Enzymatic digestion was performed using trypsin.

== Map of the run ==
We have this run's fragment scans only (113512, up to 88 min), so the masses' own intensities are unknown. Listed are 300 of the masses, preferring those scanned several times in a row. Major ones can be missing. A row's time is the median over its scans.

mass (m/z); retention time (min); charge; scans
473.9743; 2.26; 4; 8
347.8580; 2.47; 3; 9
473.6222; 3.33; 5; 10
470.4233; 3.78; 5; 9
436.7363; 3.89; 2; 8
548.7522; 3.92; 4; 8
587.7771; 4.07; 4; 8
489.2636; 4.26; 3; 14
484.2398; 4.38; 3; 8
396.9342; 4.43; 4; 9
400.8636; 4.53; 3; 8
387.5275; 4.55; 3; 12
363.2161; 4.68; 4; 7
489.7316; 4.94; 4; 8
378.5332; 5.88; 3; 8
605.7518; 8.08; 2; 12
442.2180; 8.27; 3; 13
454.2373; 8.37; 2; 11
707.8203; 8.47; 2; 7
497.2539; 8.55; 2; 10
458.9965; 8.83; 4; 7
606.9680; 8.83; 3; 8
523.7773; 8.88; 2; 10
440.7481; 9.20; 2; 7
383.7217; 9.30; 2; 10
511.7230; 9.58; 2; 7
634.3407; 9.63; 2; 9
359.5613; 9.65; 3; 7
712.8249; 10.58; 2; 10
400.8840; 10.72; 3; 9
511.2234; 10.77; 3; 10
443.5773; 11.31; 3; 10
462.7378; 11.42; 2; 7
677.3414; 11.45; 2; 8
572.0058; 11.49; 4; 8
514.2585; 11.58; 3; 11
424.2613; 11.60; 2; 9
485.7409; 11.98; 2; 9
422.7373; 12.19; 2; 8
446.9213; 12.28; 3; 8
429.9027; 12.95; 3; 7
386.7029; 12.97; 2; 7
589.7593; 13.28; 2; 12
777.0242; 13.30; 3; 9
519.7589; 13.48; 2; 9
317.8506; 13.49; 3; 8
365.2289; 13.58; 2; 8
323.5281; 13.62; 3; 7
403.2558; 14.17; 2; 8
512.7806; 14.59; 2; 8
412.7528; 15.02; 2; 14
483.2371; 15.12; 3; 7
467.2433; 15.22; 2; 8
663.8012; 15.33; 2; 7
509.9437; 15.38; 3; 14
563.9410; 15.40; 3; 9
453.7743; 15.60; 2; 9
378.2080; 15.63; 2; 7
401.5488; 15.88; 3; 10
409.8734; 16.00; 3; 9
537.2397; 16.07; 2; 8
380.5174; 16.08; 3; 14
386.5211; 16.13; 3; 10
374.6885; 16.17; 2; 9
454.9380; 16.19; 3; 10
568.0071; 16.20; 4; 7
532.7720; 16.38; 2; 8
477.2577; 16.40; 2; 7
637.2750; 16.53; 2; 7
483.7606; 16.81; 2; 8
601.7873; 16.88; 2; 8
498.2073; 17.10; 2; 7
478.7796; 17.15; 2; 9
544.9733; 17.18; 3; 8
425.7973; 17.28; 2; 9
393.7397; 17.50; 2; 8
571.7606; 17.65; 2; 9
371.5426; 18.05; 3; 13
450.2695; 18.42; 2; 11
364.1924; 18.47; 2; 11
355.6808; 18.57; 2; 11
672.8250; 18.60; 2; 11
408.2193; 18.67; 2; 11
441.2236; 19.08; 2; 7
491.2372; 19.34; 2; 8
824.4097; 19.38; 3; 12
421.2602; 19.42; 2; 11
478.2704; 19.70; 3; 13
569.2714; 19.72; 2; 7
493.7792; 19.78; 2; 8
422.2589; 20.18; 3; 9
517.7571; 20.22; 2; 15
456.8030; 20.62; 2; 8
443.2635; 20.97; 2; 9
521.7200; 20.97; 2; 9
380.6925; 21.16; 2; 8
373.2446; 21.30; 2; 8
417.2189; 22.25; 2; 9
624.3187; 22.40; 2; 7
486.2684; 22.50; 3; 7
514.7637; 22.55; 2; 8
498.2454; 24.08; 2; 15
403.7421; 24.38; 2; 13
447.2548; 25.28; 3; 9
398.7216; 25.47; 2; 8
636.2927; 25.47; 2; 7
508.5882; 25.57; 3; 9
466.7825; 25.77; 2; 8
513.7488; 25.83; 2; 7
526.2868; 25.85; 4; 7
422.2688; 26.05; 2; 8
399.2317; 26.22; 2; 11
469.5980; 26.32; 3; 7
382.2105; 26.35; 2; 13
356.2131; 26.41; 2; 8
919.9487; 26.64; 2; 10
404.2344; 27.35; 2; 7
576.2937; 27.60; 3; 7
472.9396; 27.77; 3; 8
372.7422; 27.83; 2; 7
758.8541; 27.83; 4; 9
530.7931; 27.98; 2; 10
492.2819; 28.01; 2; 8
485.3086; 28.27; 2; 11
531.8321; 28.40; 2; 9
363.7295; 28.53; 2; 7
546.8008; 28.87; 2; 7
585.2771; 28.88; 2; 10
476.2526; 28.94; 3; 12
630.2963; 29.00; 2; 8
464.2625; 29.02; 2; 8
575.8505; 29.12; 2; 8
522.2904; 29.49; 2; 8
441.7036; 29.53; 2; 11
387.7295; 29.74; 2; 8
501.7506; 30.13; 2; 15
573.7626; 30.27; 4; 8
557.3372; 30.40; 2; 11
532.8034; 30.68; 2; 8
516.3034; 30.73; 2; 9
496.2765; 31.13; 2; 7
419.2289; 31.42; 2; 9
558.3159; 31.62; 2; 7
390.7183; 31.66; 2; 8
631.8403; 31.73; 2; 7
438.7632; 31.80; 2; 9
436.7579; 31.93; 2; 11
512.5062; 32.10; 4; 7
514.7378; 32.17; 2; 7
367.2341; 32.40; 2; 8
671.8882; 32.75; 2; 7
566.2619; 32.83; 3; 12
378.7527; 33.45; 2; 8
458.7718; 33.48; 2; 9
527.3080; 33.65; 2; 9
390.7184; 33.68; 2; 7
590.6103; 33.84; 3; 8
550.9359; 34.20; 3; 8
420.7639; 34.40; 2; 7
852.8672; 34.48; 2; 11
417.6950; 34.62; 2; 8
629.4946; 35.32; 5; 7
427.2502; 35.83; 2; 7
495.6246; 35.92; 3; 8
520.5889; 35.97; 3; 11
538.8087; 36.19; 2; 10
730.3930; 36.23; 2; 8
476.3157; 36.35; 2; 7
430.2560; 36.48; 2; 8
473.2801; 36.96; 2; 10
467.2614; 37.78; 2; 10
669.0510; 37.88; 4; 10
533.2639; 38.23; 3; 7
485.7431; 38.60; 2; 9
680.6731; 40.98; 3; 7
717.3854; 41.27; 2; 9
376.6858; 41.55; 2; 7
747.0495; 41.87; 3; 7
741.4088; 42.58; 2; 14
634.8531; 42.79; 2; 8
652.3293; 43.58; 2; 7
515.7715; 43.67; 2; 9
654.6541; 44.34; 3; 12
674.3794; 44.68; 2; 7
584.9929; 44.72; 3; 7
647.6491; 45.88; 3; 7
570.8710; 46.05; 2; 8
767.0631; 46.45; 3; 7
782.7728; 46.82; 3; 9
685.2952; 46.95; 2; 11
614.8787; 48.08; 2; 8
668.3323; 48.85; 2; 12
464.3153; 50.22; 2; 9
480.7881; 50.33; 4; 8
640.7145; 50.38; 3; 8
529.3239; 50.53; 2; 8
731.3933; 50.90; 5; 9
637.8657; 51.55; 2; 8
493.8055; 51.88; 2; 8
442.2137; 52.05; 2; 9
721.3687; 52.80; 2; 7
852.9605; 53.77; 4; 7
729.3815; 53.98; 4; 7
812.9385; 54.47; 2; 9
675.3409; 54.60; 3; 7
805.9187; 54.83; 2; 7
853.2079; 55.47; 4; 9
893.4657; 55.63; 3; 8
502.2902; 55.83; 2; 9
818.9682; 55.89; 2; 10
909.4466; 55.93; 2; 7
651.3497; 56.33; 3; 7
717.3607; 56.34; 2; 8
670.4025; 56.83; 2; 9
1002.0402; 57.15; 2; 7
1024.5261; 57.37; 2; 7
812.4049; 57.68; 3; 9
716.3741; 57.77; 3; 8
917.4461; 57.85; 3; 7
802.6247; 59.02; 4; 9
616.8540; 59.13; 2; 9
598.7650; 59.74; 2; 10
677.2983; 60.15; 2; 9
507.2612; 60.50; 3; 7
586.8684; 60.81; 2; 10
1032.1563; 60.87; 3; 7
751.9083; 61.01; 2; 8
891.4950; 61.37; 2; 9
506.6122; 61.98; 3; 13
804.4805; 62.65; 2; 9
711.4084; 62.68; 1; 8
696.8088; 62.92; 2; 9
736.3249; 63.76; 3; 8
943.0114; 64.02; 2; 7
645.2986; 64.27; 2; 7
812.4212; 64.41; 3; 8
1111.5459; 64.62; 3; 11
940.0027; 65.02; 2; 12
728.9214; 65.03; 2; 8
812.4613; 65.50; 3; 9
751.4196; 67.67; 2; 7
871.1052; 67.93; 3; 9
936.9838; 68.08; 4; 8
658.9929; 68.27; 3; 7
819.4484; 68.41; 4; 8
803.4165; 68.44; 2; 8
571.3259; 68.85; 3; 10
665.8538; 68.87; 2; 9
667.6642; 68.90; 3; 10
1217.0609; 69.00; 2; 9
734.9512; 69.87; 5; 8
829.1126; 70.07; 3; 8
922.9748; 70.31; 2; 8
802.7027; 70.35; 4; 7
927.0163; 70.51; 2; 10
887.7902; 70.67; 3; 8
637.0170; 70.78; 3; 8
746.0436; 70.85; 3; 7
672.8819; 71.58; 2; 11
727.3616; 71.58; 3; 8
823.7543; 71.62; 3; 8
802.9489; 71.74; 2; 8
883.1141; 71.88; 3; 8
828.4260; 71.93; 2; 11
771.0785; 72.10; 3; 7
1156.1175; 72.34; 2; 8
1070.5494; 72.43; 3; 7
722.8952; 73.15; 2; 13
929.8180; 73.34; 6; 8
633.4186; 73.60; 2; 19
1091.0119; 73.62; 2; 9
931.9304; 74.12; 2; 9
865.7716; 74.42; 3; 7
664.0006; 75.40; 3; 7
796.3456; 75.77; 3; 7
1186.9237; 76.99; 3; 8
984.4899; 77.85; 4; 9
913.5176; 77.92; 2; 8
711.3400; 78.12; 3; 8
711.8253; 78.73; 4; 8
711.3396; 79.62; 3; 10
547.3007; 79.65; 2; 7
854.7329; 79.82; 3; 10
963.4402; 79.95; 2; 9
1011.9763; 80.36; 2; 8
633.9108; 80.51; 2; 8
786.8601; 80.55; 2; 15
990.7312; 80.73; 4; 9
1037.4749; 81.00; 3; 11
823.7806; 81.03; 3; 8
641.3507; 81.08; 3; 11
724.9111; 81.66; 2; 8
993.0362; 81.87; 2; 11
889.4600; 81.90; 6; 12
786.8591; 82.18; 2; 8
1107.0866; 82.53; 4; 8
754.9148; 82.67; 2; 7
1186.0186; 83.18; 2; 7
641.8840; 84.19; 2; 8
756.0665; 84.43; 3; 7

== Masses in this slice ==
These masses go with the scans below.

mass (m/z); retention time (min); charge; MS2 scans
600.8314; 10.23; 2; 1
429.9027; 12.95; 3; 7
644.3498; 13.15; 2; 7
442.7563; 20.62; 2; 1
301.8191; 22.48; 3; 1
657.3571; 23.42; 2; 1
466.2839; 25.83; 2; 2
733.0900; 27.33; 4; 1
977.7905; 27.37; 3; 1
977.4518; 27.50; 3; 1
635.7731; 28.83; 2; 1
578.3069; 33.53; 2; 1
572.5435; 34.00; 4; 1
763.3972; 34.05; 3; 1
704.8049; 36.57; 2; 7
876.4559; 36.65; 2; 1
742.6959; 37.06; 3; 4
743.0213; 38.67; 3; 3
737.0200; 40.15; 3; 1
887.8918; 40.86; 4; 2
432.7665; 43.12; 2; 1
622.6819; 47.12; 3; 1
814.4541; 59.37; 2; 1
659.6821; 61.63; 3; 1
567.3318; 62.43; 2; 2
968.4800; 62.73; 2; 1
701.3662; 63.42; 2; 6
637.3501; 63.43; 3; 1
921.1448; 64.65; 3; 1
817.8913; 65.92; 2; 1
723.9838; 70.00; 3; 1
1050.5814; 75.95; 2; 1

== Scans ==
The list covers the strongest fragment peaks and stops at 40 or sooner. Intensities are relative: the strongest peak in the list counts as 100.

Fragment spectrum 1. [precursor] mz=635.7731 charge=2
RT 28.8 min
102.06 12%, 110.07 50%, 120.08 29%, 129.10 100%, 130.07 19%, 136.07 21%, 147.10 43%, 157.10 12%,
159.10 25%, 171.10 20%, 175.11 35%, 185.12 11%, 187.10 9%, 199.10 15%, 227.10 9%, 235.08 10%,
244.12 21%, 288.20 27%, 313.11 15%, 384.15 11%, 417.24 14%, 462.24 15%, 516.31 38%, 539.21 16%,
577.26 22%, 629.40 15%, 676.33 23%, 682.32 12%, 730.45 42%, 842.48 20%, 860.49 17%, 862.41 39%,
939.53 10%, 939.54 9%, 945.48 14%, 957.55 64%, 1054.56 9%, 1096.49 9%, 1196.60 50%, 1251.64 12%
Rank 1: SSSM[Oxidation]WVDWEK
Est. probability: 90%
Close rivals: -
Fragment matches:
102.06 → imm E
462.24 → y3
577.26 → y4
676.33 → y5
862.41 → y6
1096.49 → y8

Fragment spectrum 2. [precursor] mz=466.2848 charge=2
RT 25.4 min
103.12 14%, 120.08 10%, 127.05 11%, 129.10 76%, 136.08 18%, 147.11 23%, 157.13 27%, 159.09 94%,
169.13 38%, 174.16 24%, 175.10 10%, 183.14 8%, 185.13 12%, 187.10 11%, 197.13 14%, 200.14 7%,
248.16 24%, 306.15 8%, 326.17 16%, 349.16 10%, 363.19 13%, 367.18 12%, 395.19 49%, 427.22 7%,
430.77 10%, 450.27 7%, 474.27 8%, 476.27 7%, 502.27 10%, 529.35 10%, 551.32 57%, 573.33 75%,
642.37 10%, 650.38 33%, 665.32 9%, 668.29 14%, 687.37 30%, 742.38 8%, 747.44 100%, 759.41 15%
Rank 1: LAPVTGFVK
Est. probability: 99%
Close rivals: -
Fragment matches:
120.08 → imm F
129.10 → y1-H2O
185.13 → b2
306.15 → internal TGF
450.27 → y4
502.27 → internal PVTGF
551.32 → y5
650.38 → y6
747.44 → y7

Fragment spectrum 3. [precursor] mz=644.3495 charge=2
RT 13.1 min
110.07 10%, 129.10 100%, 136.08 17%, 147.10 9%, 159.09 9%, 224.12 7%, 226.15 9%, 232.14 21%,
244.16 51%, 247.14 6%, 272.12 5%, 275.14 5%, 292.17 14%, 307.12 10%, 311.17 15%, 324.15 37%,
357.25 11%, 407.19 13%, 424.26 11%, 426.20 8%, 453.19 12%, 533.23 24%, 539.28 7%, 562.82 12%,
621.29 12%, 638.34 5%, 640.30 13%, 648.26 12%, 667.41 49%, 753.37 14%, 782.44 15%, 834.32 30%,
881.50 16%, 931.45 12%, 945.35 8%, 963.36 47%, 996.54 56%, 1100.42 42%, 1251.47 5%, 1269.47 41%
Rank 1: YKDVDPNVLPK
Est. probability: 99%
Close rivals: -
Fragment matches:
129.10 → y1-H2O
136.08 → imm Y
244.16 → y2
275.14 → b2-NH3
292.17 → b2
311.17 → internal PNV
357.25 → y3
407.19 → b3
424.26 → internal PNVL
426.20 → internal VDPN
562.82 → y10^2
621.29 → b5
667.41 → y6
782.44 → y7
931.45 → b8
996.54 → y9

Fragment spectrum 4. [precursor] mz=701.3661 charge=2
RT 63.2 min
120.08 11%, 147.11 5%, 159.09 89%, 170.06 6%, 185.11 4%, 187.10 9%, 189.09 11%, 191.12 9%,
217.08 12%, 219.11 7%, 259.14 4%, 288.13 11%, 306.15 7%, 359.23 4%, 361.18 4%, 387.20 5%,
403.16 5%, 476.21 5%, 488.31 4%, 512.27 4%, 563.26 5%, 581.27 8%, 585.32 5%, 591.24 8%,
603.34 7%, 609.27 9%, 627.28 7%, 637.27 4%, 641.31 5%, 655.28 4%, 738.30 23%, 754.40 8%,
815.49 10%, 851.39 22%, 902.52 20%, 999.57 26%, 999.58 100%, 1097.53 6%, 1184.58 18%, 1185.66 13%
Rank 1: SEWPSLVDELVK
Est. probability: 99%
Close rivals: -
Fragment matches:
147.11 → y1
159.09 → imm W
189.09 → a2
217.08 → b2
403.16 → b3
488.31 → y4
585.32 → y5-H2O
603.34 → y5
641.31 → internal PSLVDE
815.49 → y7
902.52 → y8
999.57 → y9
1185.66 → y10
Apparently also in the isolation window: AFSVFIFDDEGR (2+, m/z 701.84): b2 219.11, b3 306.15, y3 361.18, y4 476.21, y5 591.24, y6 738.30, y7 851.39, y9 1097.53

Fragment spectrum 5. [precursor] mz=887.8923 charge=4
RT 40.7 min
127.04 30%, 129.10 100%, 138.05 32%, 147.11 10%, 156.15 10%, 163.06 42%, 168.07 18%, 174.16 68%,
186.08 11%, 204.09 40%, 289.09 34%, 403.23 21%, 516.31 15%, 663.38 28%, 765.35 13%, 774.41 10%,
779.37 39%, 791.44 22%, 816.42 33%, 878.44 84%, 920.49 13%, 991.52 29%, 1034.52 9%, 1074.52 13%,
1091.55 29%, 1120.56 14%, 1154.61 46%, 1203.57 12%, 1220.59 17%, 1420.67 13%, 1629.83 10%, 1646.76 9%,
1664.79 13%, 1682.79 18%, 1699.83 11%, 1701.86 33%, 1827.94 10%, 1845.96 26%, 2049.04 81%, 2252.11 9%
Rank 1: unassigned

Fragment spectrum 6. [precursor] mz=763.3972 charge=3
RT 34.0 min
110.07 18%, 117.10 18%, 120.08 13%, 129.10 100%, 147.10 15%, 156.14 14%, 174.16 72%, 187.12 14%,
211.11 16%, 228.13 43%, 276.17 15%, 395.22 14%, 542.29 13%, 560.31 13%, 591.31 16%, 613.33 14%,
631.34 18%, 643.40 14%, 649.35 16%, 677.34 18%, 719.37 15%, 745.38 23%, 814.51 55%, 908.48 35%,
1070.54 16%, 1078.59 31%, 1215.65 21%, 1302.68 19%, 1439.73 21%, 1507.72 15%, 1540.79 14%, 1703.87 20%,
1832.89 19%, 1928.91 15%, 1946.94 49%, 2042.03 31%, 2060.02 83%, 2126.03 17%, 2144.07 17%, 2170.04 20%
Rank 1: VQLNEYTHSHGIGFISVETR with an M+1 precursor
Est. probability: 85%
Close rivals: -
Fragment matches:
110.07 → imm H
120.08 → imm F
228.13 → b2
276.17 → y2
591.31 → y5
908.48 → y8
1078.59 → y10
1215.65 → y11
1302.68 → y12
1439.73 → y13
1540.79 → y14
1703.87 → y15
1832.89 → y16
1928.91 → y17-H2O
1946.94 → y17
2060.02 → y18

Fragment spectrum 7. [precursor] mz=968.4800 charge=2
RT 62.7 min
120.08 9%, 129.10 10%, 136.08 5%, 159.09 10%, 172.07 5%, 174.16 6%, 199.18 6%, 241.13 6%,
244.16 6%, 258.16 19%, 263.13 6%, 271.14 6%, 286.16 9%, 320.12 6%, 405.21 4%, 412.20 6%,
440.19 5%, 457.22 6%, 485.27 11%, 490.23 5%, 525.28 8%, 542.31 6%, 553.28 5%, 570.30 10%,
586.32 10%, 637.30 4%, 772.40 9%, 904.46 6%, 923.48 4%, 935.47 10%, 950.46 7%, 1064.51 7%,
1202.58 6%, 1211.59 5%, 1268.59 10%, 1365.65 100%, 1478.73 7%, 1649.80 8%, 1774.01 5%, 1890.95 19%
Rank 1: WVGNLPGFEYWTGPSPK with an M+1 precursor
Est. probability: 99%
Close rivals: -
Fragment matches:
120.08 → imm F
129.10 → y1-H2O
136.08 → imm Y
159.09 → imm W
172.07 → internal GN
258.16 → a2
271.14 → internal VGN
286.16 → b2
440.19 → b4-NH3
457.22 → b4
485.27 → y5
553.28 → b5-NH3
570.30 → b5
586.32 → y6
772.40 → y7
935.47 → y8
1064.51 → y9
1211.59 → y10
1268.59 → y11
1365.65 → y12
1478.73 → y13
1649.80 → y15

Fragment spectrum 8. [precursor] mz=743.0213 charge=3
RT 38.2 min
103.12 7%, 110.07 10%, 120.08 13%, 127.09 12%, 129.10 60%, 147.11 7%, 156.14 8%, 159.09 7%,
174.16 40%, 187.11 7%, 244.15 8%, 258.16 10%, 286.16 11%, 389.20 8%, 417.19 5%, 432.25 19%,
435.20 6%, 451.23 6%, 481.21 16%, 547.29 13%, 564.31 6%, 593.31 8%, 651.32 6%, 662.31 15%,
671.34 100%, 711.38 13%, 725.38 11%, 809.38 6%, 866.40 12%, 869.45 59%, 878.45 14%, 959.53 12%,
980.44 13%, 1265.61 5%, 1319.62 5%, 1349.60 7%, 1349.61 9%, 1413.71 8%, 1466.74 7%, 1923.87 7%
Rank 1: VWVDLHGAPGSQNGFDN[Deamidated]SGLR
Est. probability: 90%
Close rivals: -
Fragment matches:
110.07 → imm H
120.08 → imm F
286.16 → b2
432.25 → y4
547.29 → y5
662.31 → y6
809.38 → y7
866.40 → y8
878.45 → b8
980.44 → y9
1349.61 → y13

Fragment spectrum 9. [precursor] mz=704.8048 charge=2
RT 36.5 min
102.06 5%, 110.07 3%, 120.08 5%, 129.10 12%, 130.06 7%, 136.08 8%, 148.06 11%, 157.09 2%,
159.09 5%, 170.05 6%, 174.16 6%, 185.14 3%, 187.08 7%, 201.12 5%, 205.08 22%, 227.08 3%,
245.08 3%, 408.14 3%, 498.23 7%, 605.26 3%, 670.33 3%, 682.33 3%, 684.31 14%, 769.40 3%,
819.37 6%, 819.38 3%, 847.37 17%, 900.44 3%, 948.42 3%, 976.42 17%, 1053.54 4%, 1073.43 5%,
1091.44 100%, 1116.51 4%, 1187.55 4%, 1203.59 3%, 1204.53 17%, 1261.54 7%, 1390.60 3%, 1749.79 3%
Rank 1: RPEDWYEDIGE
Est. probability: 99%
Close rivals: -
Fragment matches:
136.08 → imm Y
148.06 → y1
205.08 → y2
245.08 → internal ED
408.14 → internal YED
498.23 → b4
684.31 → b5
819.38 → a6
847.37 → b6
948.42 → a7
976.42 → b7
1073.43 → b8-H2O
1091.44 → b8
1204.53 → b9
1261.54 → b10

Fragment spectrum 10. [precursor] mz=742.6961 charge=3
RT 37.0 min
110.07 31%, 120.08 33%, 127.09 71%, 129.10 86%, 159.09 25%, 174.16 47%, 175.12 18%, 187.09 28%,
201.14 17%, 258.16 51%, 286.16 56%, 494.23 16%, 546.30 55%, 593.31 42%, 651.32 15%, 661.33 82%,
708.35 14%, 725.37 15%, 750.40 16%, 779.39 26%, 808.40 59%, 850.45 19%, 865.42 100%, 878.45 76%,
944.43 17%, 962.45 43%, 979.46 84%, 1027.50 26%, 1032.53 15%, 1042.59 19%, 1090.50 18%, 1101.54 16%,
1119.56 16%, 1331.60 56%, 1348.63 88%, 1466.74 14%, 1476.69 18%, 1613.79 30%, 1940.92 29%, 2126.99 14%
Relative to scan 8, this peptide measures about 0.98 Da lighter. The peaks in common include that scan's b2 and b8. Moved by the same mass: scan 8's y5 to 546.30, y6 to 661.33, y7 to 808.40, y8 to 865.42, y9 to 979.46.
Rank 1: VWVDLHGAPGSQNGFDNSGLR
Est. probability: 99%
Close rivals: -
Fragment matches:
110.07 → imm H
120.08 → imm F
159.09 → imm W
258.16 → a2
286.16 → b2
546.30 → y5
661.33 → y6
750.40 → b6
808.40 → y7
850.45 → a8
865.42 → y8
878.45 → b8
979.46 → y9
1032.53 → b10
1090.50 → y10-NH3
1101.54 → b11-H2O
1119.56 → b11
1331.60 → y13-NH3
1348.63 → y13
1476.69 → y15
1940.92 → y19
2126.99 → y20

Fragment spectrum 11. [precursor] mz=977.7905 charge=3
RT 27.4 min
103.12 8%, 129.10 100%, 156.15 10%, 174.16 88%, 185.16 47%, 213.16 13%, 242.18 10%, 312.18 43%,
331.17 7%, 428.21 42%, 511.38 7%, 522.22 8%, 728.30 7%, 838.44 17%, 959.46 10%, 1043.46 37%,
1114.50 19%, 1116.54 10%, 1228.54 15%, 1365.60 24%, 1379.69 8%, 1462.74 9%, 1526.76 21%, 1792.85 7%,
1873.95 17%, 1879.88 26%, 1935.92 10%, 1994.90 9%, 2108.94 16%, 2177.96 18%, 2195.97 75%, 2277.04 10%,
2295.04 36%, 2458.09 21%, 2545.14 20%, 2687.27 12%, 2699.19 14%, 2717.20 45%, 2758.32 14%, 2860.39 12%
Rank 1: VIGDSYVSNDSGTGIVHNAPAFGEDDHR with an M+2 precursor
Est. probability: 99%
Close rivals: -
Fragment matches:
185.16 → a2
213.16 → b2
312.18 → y2
728.30 → y6
1043.46 → y9
1114.50 → y10
1228.54 → y11
1365.60 → y12
1792.85 → y17
1879.88 → y18
1994.90 → y19
2108.94 → y20
2177.96 → y21-H2O
2195.97 → y21
2277.04 → y22-H2O
2295.04 → y22
2458.09 → y23
2545.14 → y24
2699.19 → y26-H2O
2717.20 → y26

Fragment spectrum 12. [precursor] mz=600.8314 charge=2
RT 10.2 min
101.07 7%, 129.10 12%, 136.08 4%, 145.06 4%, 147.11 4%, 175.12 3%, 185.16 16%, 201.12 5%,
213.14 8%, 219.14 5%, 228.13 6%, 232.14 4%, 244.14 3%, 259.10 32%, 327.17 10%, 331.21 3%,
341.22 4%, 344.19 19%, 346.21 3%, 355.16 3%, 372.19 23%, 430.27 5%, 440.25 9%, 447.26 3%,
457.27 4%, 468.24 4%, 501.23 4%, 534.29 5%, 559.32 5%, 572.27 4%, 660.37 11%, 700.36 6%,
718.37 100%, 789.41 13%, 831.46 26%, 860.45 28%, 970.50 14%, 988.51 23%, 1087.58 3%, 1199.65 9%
Rank 1: IVQAETEVVGR
Est. probability: 99%
Close rivals: -
Fragment matches:
101.07 → imm Q
175.12 → y1
232.14 → y2
331.21 → y3
341.22 → b3
559.32 → y5
660.37 → y6
789.41 → y7
860.45 → y8
970.50 → y9-H2O
988.51 → y9
1087.58 → y10

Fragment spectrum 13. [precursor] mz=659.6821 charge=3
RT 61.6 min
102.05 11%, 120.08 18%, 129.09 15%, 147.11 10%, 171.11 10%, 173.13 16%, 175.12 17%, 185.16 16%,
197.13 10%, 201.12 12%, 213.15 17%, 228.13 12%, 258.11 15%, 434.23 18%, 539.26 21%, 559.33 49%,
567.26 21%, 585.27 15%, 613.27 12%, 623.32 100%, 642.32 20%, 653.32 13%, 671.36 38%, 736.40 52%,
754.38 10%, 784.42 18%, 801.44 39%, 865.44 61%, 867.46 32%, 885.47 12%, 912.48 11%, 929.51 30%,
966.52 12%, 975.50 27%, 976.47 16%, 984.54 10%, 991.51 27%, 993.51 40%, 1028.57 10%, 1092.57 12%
Rank 1: IGDGSLQLTVQEISTM[Oxidation]IR
Est. probability: 90%
Close rivals: -
Fragment matches:
173.13 → internal SL-CO
175.12 → y1
201.12 → internal SL
228.13 → internal VQ
258.11 → internal QE
623.32 → y5
653.32 → b7-H2O
736.40 → y6
784.42 → b8
801.44 → y7-CH4SO
865.44 → y7
867.46 → b9-H2O
885.47 → b9
929.51 → y8-CH4SO
966.52 → b10-H2O
975.50 → y8-H2O
976.47 → y8-NH3
984.54 → b10
993.51 → y8
1028.57 → y9-CH4SO
1092.57 → y9

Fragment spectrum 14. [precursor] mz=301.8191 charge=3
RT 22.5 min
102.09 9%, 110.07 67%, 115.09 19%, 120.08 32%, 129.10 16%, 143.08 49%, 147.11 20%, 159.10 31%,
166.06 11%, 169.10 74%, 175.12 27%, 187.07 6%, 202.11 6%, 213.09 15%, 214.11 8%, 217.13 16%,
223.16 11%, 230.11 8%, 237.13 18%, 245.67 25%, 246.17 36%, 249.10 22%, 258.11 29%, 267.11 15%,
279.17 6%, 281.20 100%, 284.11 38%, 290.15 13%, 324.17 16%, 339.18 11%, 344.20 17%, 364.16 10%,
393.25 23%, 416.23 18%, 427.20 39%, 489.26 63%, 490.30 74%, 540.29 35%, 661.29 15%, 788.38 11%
Rank 1: PEHIHDR
Est. probability: 99%
Close rivals: -
Fragment matches:
110.07 → imm H
175.12 → y1
290.15 → y2
339.18 → y5^2
364.16 → b3
427.20 → y3
540.29 → y4
788.38 → y6-H2O

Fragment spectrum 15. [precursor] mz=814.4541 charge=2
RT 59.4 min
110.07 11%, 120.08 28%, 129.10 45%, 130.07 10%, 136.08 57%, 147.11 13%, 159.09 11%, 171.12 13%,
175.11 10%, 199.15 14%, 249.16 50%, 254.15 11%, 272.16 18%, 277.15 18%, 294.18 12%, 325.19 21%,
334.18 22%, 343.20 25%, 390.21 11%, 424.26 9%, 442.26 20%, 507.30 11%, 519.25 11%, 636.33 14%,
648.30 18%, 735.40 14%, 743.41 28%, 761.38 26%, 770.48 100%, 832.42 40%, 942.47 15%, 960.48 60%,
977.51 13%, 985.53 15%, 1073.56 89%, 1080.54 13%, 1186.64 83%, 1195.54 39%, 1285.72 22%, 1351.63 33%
Rank 1: VATAVILQALEEGSAR
Est. probability: 99%
Close rivals: -
Fragment matches:
254.15 → b3-H2O
272.16 → b3
325.19 → b4-H2O
343.20 → b4
390.21 → y4
424.26 → b5-H2O
519.25 → y5
648.30 → y6
761.38 → y7
832.42 → y8
942.47 → y9-H2O
960.48 → y9
1073.56 → y10
1186.64 → y11
1285.72 → y12

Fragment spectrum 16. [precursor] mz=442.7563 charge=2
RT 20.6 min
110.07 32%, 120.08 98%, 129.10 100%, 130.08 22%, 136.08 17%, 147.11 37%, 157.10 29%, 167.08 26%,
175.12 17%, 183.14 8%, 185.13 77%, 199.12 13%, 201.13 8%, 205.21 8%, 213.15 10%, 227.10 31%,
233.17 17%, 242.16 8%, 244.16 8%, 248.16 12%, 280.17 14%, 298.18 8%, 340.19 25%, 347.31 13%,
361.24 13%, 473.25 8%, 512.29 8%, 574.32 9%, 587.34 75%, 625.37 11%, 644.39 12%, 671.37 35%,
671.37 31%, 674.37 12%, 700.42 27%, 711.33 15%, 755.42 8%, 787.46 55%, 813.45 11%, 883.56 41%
Rank 1: PSLPELTK
Est. probability: 99%
Close rivals: -
Fragment matches:
129.10 → y1-H2O
147.11 → y1
157.10 → a2
167.08 → b2-H2O
248.16 → y2
280.17 → b3-H2O
298.18 → b3
340.19 → internal LPE
361.24 → y3
587.34 → y5
700.42 → y6
787.46 → y7

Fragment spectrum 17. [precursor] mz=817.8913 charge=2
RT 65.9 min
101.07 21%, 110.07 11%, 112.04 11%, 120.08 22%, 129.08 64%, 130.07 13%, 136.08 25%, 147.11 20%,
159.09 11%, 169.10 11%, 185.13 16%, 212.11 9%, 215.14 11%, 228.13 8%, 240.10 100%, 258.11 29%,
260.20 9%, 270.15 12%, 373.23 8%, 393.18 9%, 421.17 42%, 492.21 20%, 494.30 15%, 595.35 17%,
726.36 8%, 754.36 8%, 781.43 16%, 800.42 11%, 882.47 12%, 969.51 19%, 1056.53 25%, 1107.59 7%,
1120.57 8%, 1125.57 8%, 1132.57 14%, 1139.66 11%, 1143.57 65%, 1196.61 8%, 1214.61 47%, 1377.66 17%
Rank 1: [Acetyl]-SQYASSSTWTSFLK
Est. probability: 99%
Close rivals: -
Fragment matches:
101.07 → imm Q
120.08 → imm F
136.08 → imm Y
159.09 → imm W
240.10 → b2-H2O
258.11 → b2
260.20 → y2
393.18 → a3
421.17 → b3
492.21 → b4
494.30 → y4
595.35 → y5
781.43 → y6
882.47 → y7
969.51 → y8
1056.53 → y9
1125.57 → y10-H2O
1143.57 → y10
1196.61 → y11-H2O
1214.61 → y11
1377.66 → y12

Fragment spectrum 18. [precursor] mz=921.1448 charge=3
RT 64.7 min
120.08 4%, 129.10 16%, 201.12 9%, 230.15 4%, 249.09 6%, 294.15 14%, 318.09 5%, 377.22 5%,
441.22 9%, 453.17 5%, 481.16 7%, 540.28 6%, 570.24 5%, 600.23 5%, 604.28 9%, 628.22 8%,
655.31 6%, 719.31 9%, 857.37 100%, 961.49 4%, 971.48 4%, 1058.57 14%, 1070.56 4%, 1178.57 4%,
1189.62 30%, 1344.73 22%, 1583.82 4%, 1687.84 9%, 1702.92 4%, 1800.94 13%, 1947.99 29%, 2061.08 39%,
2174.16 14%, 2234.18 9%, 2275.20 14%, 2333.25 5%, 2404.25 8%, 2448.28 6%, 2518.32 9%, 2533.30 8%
Rank 1: DIEETIIFLNNDPTRPAYIEEIR
Est. probability: 90%
Close rivals: -
Fragment matches:
120.08 → imm F
201.12 → a2
570.24 → b5-H2O
961.49 → b8
1344.73 → y11
1687.84 → y14
1800.94 → y15
1947.99 → y16
2061.08 → y17
2174.16 → y18
2275.20 → y19
2404.25 → y20
2533.30 → y21

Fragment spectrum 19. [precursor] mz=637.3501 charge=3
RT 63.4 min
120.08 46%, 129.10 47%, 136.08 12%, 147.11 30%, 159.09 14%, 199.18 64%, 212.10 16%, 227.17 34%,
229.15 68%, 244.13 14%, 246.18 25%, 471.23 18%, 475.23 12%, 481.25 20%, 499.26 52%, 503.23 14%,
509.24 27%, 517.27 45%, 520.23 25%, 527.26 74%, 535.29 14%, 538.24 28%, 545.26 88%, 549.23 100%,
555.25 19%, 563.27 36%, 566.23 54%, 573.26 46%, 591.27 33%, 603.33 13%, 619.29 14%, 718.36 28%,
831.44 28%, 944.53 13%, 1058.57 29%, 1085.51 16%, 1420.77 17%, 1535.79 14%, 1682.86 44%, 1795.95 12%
Rank 1: ILFDFSKNLIDDEIVK with an M+1 precursor
Est. probability: 99%
Close rivals: -
Fragment matches:
120.08 → imm F
147.11 → y1
199.18 → a2
246.18 → y2
603.33 → y5
718.36 → y6
831.44 → y7
944.53 → y8
1058.57 → y9
1420.77 → y12
1535.79 → y13
1682.86 → y14
1795.95 → y15

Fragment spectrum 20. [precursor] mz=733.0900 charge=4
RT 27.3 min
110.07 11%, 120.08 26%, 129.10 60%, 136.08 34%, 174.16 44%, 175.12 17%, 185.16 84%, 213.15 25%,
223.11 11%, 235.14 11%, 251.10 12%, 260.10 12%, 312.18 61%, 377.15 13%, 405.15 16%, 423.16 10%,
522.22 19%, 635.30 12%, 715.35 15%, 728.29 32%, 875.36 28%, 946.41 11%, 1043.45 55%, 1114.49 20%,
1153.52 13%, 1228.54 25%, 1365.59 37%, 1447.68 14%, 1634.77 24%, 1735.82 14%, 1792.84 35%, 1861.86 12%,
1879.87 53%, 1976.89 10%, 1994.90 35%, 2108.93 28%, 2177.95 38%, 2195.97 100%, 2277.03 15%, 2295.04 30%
Rank 1: VIGDSYVSNDSGTGIVHNAPAFGEDDHR
Est. probability: 99%
Close rivals: -
Fragment matches:
110.07 → imm H
120.08 → imm F
136.08 → imm Y
185.16 → a2
312.18 → y2
635.30 → b6
728.29 → y6
875.36 → y7
946.41 → y8
1043.45 → y9
1114.49 → y10
1228.54 → y11
1365.59 → y12
1447.68 → b15-H2O
1634.77 → y15
1735.82 → y16
1792.84 → y17
1861.86 → y18-H2O
1879.87 → y18
1976.89 → y19-H2O
1994.90 → y19
2108.93 → y20
2177.95 → y21-H2O
2195.97 → y21
2277.03 → y22-H2O
2295.04 → y22

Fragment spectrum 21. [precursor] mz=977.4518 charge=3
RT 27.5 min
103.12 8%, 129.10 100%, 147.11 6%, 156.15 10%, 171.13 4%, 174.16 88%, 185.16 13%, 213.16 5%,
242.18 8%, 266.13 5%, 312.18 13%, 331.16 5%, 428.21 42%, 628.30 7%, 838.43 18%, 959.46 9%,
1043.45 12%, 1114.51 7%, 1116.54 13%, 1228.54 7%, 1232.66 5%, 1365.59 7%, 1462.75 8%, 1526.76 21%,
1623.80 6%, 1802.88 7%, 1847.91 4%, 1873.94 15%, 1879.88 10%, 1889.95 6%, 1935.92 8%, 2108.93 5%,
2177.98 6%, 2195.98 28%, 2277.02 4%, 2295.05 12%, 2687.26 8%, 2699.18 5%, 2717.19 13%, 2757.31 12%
Rank 1: VIGDSYVSNDSGTGIVHNAPAFGEDDHR with an M+1 precursor
Est. probability: 90%
Close rivals: -
Fragment matches:
185.16 → a2
213.16 → b2
242.18 → a3
312.18 → y2
1043.45 → y9
1114.51 → y10
1228.54 → y11
1365.59 → y12
1879.88 → y18
2108.93 → y20
2177.98 → y21-H2O
2195.98 → y21
2277.02 → y22-H2O
2295.05 → y22
2699.18 → y26-H2O
2717.19 → y26

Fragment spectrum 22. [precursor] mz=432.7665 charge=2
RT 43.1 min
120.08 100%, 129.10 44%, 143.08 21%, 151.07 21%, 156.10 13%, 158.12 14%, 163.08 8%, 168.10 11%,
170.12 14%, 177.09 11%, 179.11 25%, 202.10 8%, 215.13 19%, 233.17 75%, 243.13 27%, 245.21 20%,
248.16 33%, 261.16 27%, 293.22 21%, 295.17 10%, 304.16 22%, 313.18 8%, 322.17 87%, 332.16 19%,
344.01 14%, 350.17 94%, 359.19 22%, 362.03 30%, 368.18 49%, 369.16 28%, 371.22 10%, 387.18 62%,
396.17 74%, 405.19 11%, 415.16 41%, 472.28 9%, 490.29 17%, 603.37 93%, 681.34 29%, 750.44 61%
Rank 1: LFLELTK with an M+1 precursor
Est. probability: 95%
Close rivals: -
Fragment matches:
120.08 → imm F
129.10 → y1-H2O
233.17 → a2
248.16 → y2
261.16 → b2
472.28 → y4-H2O
490.29 → y4
603.37 → y5
750.44 → y6

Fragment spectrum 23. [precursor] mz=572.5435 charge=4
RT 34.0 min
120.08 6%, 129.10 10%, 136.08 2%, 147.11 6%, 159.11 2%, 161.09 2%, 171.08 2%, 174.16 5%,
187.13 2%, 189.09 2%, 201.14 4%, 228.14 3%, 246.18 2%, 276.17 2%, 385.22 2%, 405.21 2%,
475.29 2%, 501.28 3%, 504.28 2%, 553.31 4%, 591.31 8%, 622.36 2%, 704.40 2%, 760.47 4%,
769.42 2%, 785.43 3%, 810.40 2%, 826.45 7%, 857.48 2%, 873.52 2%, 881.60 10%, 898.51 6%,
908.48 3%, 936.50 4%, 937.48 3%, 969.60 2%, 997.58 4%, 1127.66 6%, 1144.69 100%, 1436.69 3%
Rank 1: VQLNEYTHSHGIGFISVETR
Est. probability: 90%
Close rivals: -
Fragment matches:
120.08 → imm F
136.08 → imm Y
228.14 → b2
276.17 → y2
405.21 → y3
504.28 → y4
591.31 → y5
704.40 → y6
908.48 → y8
1436.69 → b13

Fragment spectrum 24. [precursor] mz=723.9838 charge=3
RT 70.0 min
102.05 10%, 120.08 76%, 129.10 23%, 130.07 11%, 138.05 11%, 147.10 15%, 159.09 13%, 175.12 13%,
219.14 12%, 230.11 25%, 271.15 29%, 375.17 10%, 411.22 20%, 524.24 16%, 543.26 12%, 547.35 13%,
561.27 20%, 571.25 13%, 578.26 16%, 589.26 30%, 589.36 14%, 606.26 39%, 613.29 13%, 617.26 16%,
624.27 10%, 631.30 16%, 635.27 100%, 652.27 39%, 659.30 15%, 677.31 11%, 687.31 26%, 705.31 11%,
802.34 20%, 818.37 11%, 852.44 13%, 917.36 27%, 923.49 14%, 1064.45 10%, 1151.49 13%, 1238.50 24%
Rank 1: FADAVNEALSSFDDYSFDR with an M+1 precursor
Est. probability: 90%
Close rivals: -
Fragment matches:
102.05 → imm E
120.08 → imm F
175.12 → y1
524.24 → y4
687.31 → y5
802.34 → y6
818.37 → b8
917.36 → y7
1064.45 → y8
1238.50 → y10

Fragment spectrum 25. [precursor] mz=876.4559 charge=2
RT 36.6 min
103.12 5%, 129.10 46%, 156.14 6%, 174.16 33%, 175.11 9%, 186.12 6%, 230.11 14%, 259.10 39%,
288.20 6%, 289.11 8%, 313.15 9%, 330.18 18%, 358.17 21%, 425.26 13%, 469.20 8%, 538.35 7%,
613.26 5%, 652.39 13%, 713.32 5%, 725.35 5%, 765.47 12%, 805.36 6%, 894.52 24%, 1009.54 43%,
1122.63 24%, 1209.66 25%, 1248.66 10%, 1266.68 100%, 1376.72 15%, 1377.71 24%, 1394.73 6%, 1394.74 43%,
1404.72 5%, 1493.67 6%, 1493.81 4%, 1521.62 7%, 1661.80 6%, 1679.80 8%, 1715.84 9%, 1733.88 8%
Rank 1: SGNVQGSIDELNLHLR
Est. probability: 99%
Close rivals: -
Fragment matches:
259.10 → b3
288.20 → y2
330.18 → a4
358.17 → b4
425.26 → y3
469.20 → b5-NH3
538.35 → y4
613.26 → b7-NH3
652.39 → y5
725.35 → b8-H2O
765.47 → y6
894.52 → y7
1009.54 → y8
1122.63 → y9
1209.66 → y10
1266.68 → y11
1376.72 → y12-H2O
1377.71 → y12-NH3
1394.74 → y12
1493.81 → y13

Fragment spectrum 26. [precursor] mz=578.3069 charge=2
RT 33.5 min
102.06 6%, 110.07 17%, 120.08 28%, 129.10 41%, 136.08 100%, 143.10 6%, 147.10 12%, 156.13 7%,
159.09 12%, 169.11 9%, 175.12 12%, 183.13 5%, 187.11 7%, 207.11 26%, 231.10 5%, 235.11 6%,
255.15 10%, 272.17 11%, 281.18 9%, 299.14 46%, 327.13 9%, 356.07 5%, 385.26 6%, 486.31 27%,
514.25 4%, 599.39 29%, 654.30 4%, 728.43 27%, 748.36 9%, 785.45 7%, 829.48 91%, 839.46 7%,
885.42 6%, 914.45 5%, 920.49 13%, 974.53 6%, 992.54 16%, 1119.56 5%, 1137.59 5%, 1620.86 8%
Rank 1: YYTQ[Deamidated]ITLPR
Est. probability: 99%
Close rivals: -
Fragment matches:
136.08 → imm Y
175.12 → y1
255.15 → y2-NH3
272.17 → y2
299.14 → a2
327.13 → b2
385.26 → y3
486.31 → y4
599.39 → y5
728.43 → y6
829.48 → y7
974.53 → y8-H2O
992.54 → y8

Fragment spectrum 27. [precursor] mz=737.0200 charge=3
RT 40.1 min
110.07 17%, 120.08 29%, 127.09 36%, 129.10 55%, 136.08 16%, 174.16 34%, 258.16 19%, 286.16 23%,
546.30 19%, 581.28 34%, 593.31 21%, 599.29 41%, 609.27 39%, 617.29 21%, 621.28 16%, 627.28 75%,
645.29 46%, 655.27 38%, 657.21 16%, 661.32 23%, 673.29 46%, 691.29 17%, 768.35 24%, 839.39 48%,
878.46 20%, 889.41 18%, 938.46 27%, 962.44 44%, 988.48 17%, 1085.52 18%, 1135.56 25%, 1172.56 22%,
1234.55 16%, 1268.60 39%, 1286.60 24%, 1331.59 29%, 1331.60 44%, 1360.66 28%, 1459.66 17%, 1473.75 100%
Rank 1: VWVDLHGAPGSQN[Ammonia-loss]GFDNSGLR
Est. probability: 35%
Close rivals: -
Fragment matches:
110.07 → imm H
120.08 → imm F
258.16 → a2
286.16 → b2
546.30 → y5
609.27 → y12-NH3^2
661.32 → y6
878.46 → b8
962.44 → y9
1234.55 → y12
1331.60 → y13
1459.66 → y15

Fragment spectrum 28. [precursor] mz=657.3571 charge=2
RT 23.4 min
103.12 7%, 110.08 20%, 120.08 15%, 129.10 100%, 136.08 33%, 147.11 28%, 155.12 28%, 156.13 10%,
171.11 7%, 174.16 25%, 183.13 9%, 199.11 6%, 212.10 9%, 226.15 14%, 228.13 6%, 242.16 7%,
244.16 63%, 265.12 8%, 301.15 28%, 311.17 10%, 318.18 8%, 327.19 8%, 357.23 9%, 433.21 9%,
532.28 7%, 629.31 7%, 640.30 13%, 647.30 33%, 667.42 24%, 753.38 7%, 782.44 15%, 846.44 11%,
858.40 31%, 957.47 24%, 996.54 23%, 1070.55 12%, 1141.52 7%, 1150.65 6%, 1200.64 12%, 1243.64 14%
Against scan 3, the neutral mass is about 26.02 Da heavier. Recurring here: that scan's y2, y6, y7 and y9. Moved by the same mass: that scan's b2 to 318.18, b3 to 433.21, b5 to 647.30, b8 to 957.47.
Rank 1: [Delta:H(2)C(2)]-YKDVDPNVLPK
Est. probability: 85%
Close rivals: -
Fragment matches:
129.10 → y1-H2O
136.08 → imm Y
147.11 → y1
212.10 → internal PN
244.16 → y2
301.15 → b2-NH3
311.17 → internal PNV
318.18 → b2
433.21 → b3
532.28 → b4
647.30 → b5
667.42 → y6
782.44 → y7
858.40 → b7
957.47 → b8
996.54 → y9
1070.55 → b9

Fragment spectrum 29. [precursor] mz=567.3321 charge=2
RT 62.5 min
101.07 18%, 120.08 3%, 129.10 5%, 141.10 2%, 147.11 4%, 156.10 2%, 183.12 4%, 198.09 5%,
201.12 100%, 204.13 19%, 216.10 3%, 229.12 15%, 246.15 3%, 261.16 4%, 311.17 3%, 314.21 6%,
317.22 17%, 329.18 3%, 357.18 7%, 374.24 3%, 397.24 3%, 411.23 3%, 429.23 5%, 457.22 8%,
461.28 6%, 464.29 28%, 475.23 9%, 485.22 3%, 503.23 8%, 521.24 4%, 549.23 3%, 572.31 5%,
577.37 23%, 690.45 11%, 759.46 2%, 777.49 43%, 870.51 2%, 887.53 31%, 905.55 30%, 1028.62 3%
Rank 1: DIQSIIFLGK
Est. probability: 99%
Close rivals: -
Fragment matches:
101.07 → imm Q
120.08 → imm F
129.10 → y1-H2O
147.11 → y1
198.09 → internal QS-H2O
201.12 → a2
204.13 → y2
216.10 → internal QS
229.12 → b2
261.16 → internal IF
314.21 → internal SII
317.22 → y3
329.18 → a3
357.18 → b3
374.24 → internal IIF
461.28 → internal SIIF
464.29 → y4
577.37 → y5
690.45 → y6
777.49 → y7
887.53 → y8-H2O
905.55 → y8

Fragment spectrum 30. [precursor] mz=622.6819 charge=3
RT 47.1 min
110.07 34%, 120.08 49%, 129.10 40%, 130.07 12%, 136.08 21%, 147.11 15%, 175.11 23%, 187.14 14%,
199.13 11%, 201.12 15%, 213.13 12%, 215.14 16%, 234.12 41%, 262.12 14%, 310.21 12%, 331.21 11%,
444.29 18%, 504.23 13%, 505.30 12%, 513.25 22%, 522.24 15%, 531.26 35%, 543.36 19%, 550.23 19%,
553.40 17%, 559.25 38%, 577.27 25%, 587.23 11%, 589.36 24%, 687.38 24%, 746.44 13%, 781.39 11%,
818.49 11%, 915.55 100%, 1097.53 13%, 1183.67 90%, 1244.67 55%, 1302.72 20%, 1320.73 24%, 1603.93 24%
Rank 1: NFLAVHPETQ[Deamidated]AIVIGVR with an M+1 precursor
Est. probability: 55%
Close rivals: -
Fragment matches:
110.07 → imm H
120.08 → imm F
234.12 → a2
262.12 → b2
331.21 → y3
444.29 → y4
543.36 → y5
1183.67 → y11
1302.72 → y12-H2O
1320.73 → y12
1603.93 → y15

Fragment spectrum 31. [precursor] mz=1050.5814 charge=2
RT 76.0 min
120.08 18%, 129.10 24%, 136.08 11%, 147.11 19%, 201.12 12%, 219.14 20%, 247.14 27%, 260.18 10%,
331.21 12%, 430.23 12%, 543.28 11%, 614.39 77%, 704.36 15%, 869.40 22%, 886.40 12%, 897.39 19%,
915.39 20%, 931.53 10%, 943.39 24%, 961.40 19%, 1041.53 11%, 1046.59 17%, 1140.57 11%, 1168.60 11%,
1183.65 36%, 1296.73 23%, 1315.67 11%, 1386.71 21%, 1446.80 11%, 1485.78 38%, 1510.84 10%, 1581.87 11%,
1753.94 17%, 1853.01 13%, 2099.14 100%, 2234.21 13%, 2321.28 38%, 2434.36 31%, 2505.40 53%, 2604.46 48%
Rank 1: FVVTAADVIHDFAVPSLGIK with an M+1 precursor
Est. probability: 99%
Close rivals: -
Fragment matches:
120.08 → imm F
129.10 → y1-H2O
147.11 → y1
247.14 → b2
614.39 → y6
704.36 → b7
1046.59 → y10
1168.60 → b11
1183.65 → y11
1296.73 → y12
1315.67 → b12
1386.71 → b13
1485.78 → b14
1581.87 → y15
1753.94 → y17
1853.01 → y18

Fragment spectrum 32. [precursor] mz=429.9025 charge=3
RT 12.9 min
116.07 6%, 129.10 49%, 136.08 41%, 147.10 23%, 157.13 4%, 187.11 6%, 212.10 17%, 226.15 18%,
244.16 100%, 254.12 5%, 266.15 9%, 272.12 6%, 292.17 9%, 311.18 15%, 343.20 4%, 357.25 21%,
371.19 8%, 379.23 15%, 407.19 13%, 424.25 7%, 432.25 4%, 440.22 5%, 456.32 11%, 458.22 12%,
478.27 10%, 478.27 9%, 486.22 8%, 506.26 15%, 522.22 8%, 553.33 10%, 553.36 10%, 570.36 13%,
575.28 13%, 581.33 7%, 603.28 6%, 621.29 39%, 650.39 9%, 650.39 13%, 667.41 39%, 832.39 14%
Same neutral mass as scan 3, at another charge and at about the same time. Recurring here: that scan's b2, b3, b5, y2, y3 and y6.
Rank 1: YKDVDPNVLPK
Est. probability: 99%
Close rivals: -
Fragment matches:
129.10 → y1-H2O
136.08 → imm Y
212.10 → internal PN
244.16 → y2
292.17 → b2
343.20 → internal KDV
357.25 → y3
407.19 → b3
424.25 → internal PNVL
432.25 → y8-H2O^2
456.32 → y4
458.22 → internal KDVD
478.27 → a4
506.26 → b4
553.33 → y5-NH3
570.36 → y5
603.28 → b5-H2O
621.29 → b5
650.39 → y6-NH3
667.41 → y6
832.39 → b7

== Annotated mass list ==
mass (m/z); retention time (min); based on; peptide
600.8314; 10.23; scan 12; IVQAETEVVGR
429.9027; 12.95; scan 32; YKDVDPNVLPK
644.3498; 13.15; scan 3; YKDVDPNVLPK
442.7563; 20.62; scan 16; PSLPELTK
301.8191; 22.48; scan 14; PEHIHDR
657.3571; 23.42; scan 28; [Delta:H(2)C(2)]-YKDVDPNVLPK
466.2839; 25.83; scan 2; LAPVTGFVK
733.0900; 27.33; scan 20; VIGDSYVSNDSGTGIVHNAPAFGEDDHR
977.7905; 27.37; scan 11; VIGDSYVSNDSGTGIVHNAPAFGEDDHR with an M+2 precursor
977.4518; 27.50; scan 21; VIGDSYVSNDSGTGIVHNAPAFGEDDHR with an M+1 precursor
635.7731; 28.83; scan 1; SSSM[Oxidation]WVDWEK
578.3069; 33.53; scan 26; YYTQ[Deamidated]ITLPR
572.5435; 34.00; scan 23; VQLNEYTHSHGIGFISVETR
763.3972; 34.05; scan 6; VQLNEYTHSHGIGFISVETR with an M+1 precursor
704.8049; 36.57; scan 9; RPEDWYEDIGE
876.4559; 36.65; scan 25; SGNVQGSIDELNLHLR
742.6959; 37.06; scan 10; VWVDLHGAPGSQNGFDNSGLR
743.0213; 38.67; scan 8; VWVDLHGAPGSQNGFDN[Deamidated]SGLR
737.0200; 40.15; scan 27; VWVDLHGAPGSQN[Ammonia-loss]GFDNSGLR (only a guess)
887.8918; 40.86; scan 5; not assigned
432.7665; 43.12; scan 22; LFLELTK with an M+1 precursor
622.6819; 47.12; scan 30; NFLAVHPETQ[Deamidated]AIVIGVR with an M+1 precursor (uncertain)
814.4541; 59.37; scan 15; VATAVILQALEEGSAR
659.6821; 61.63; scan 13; IGDGSLQLTVQEISTM[Oxidation]IR
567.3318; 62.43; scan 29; DIQSIIFLGK
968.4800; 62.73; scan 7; WVGNLPGFEYWTGPSPK with an M+1 precursor
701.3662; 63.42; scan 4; SEWPSLVDELVK
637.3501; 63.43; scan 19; ILFDFSKNLIDDEIVK with an M+1 precursor
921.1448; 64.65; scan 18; DIEETIIFLNNDPTRPAYIEEIR
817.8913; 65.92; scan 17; [Acetyl]-SQYASSSTWTSFLK
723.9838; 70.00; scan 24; FADAVNEALSSFDDYSFDR with an M+1 precursor
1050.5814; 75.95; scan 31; FVVTAADVIHDFAVPSLGIK with an M+1 precursor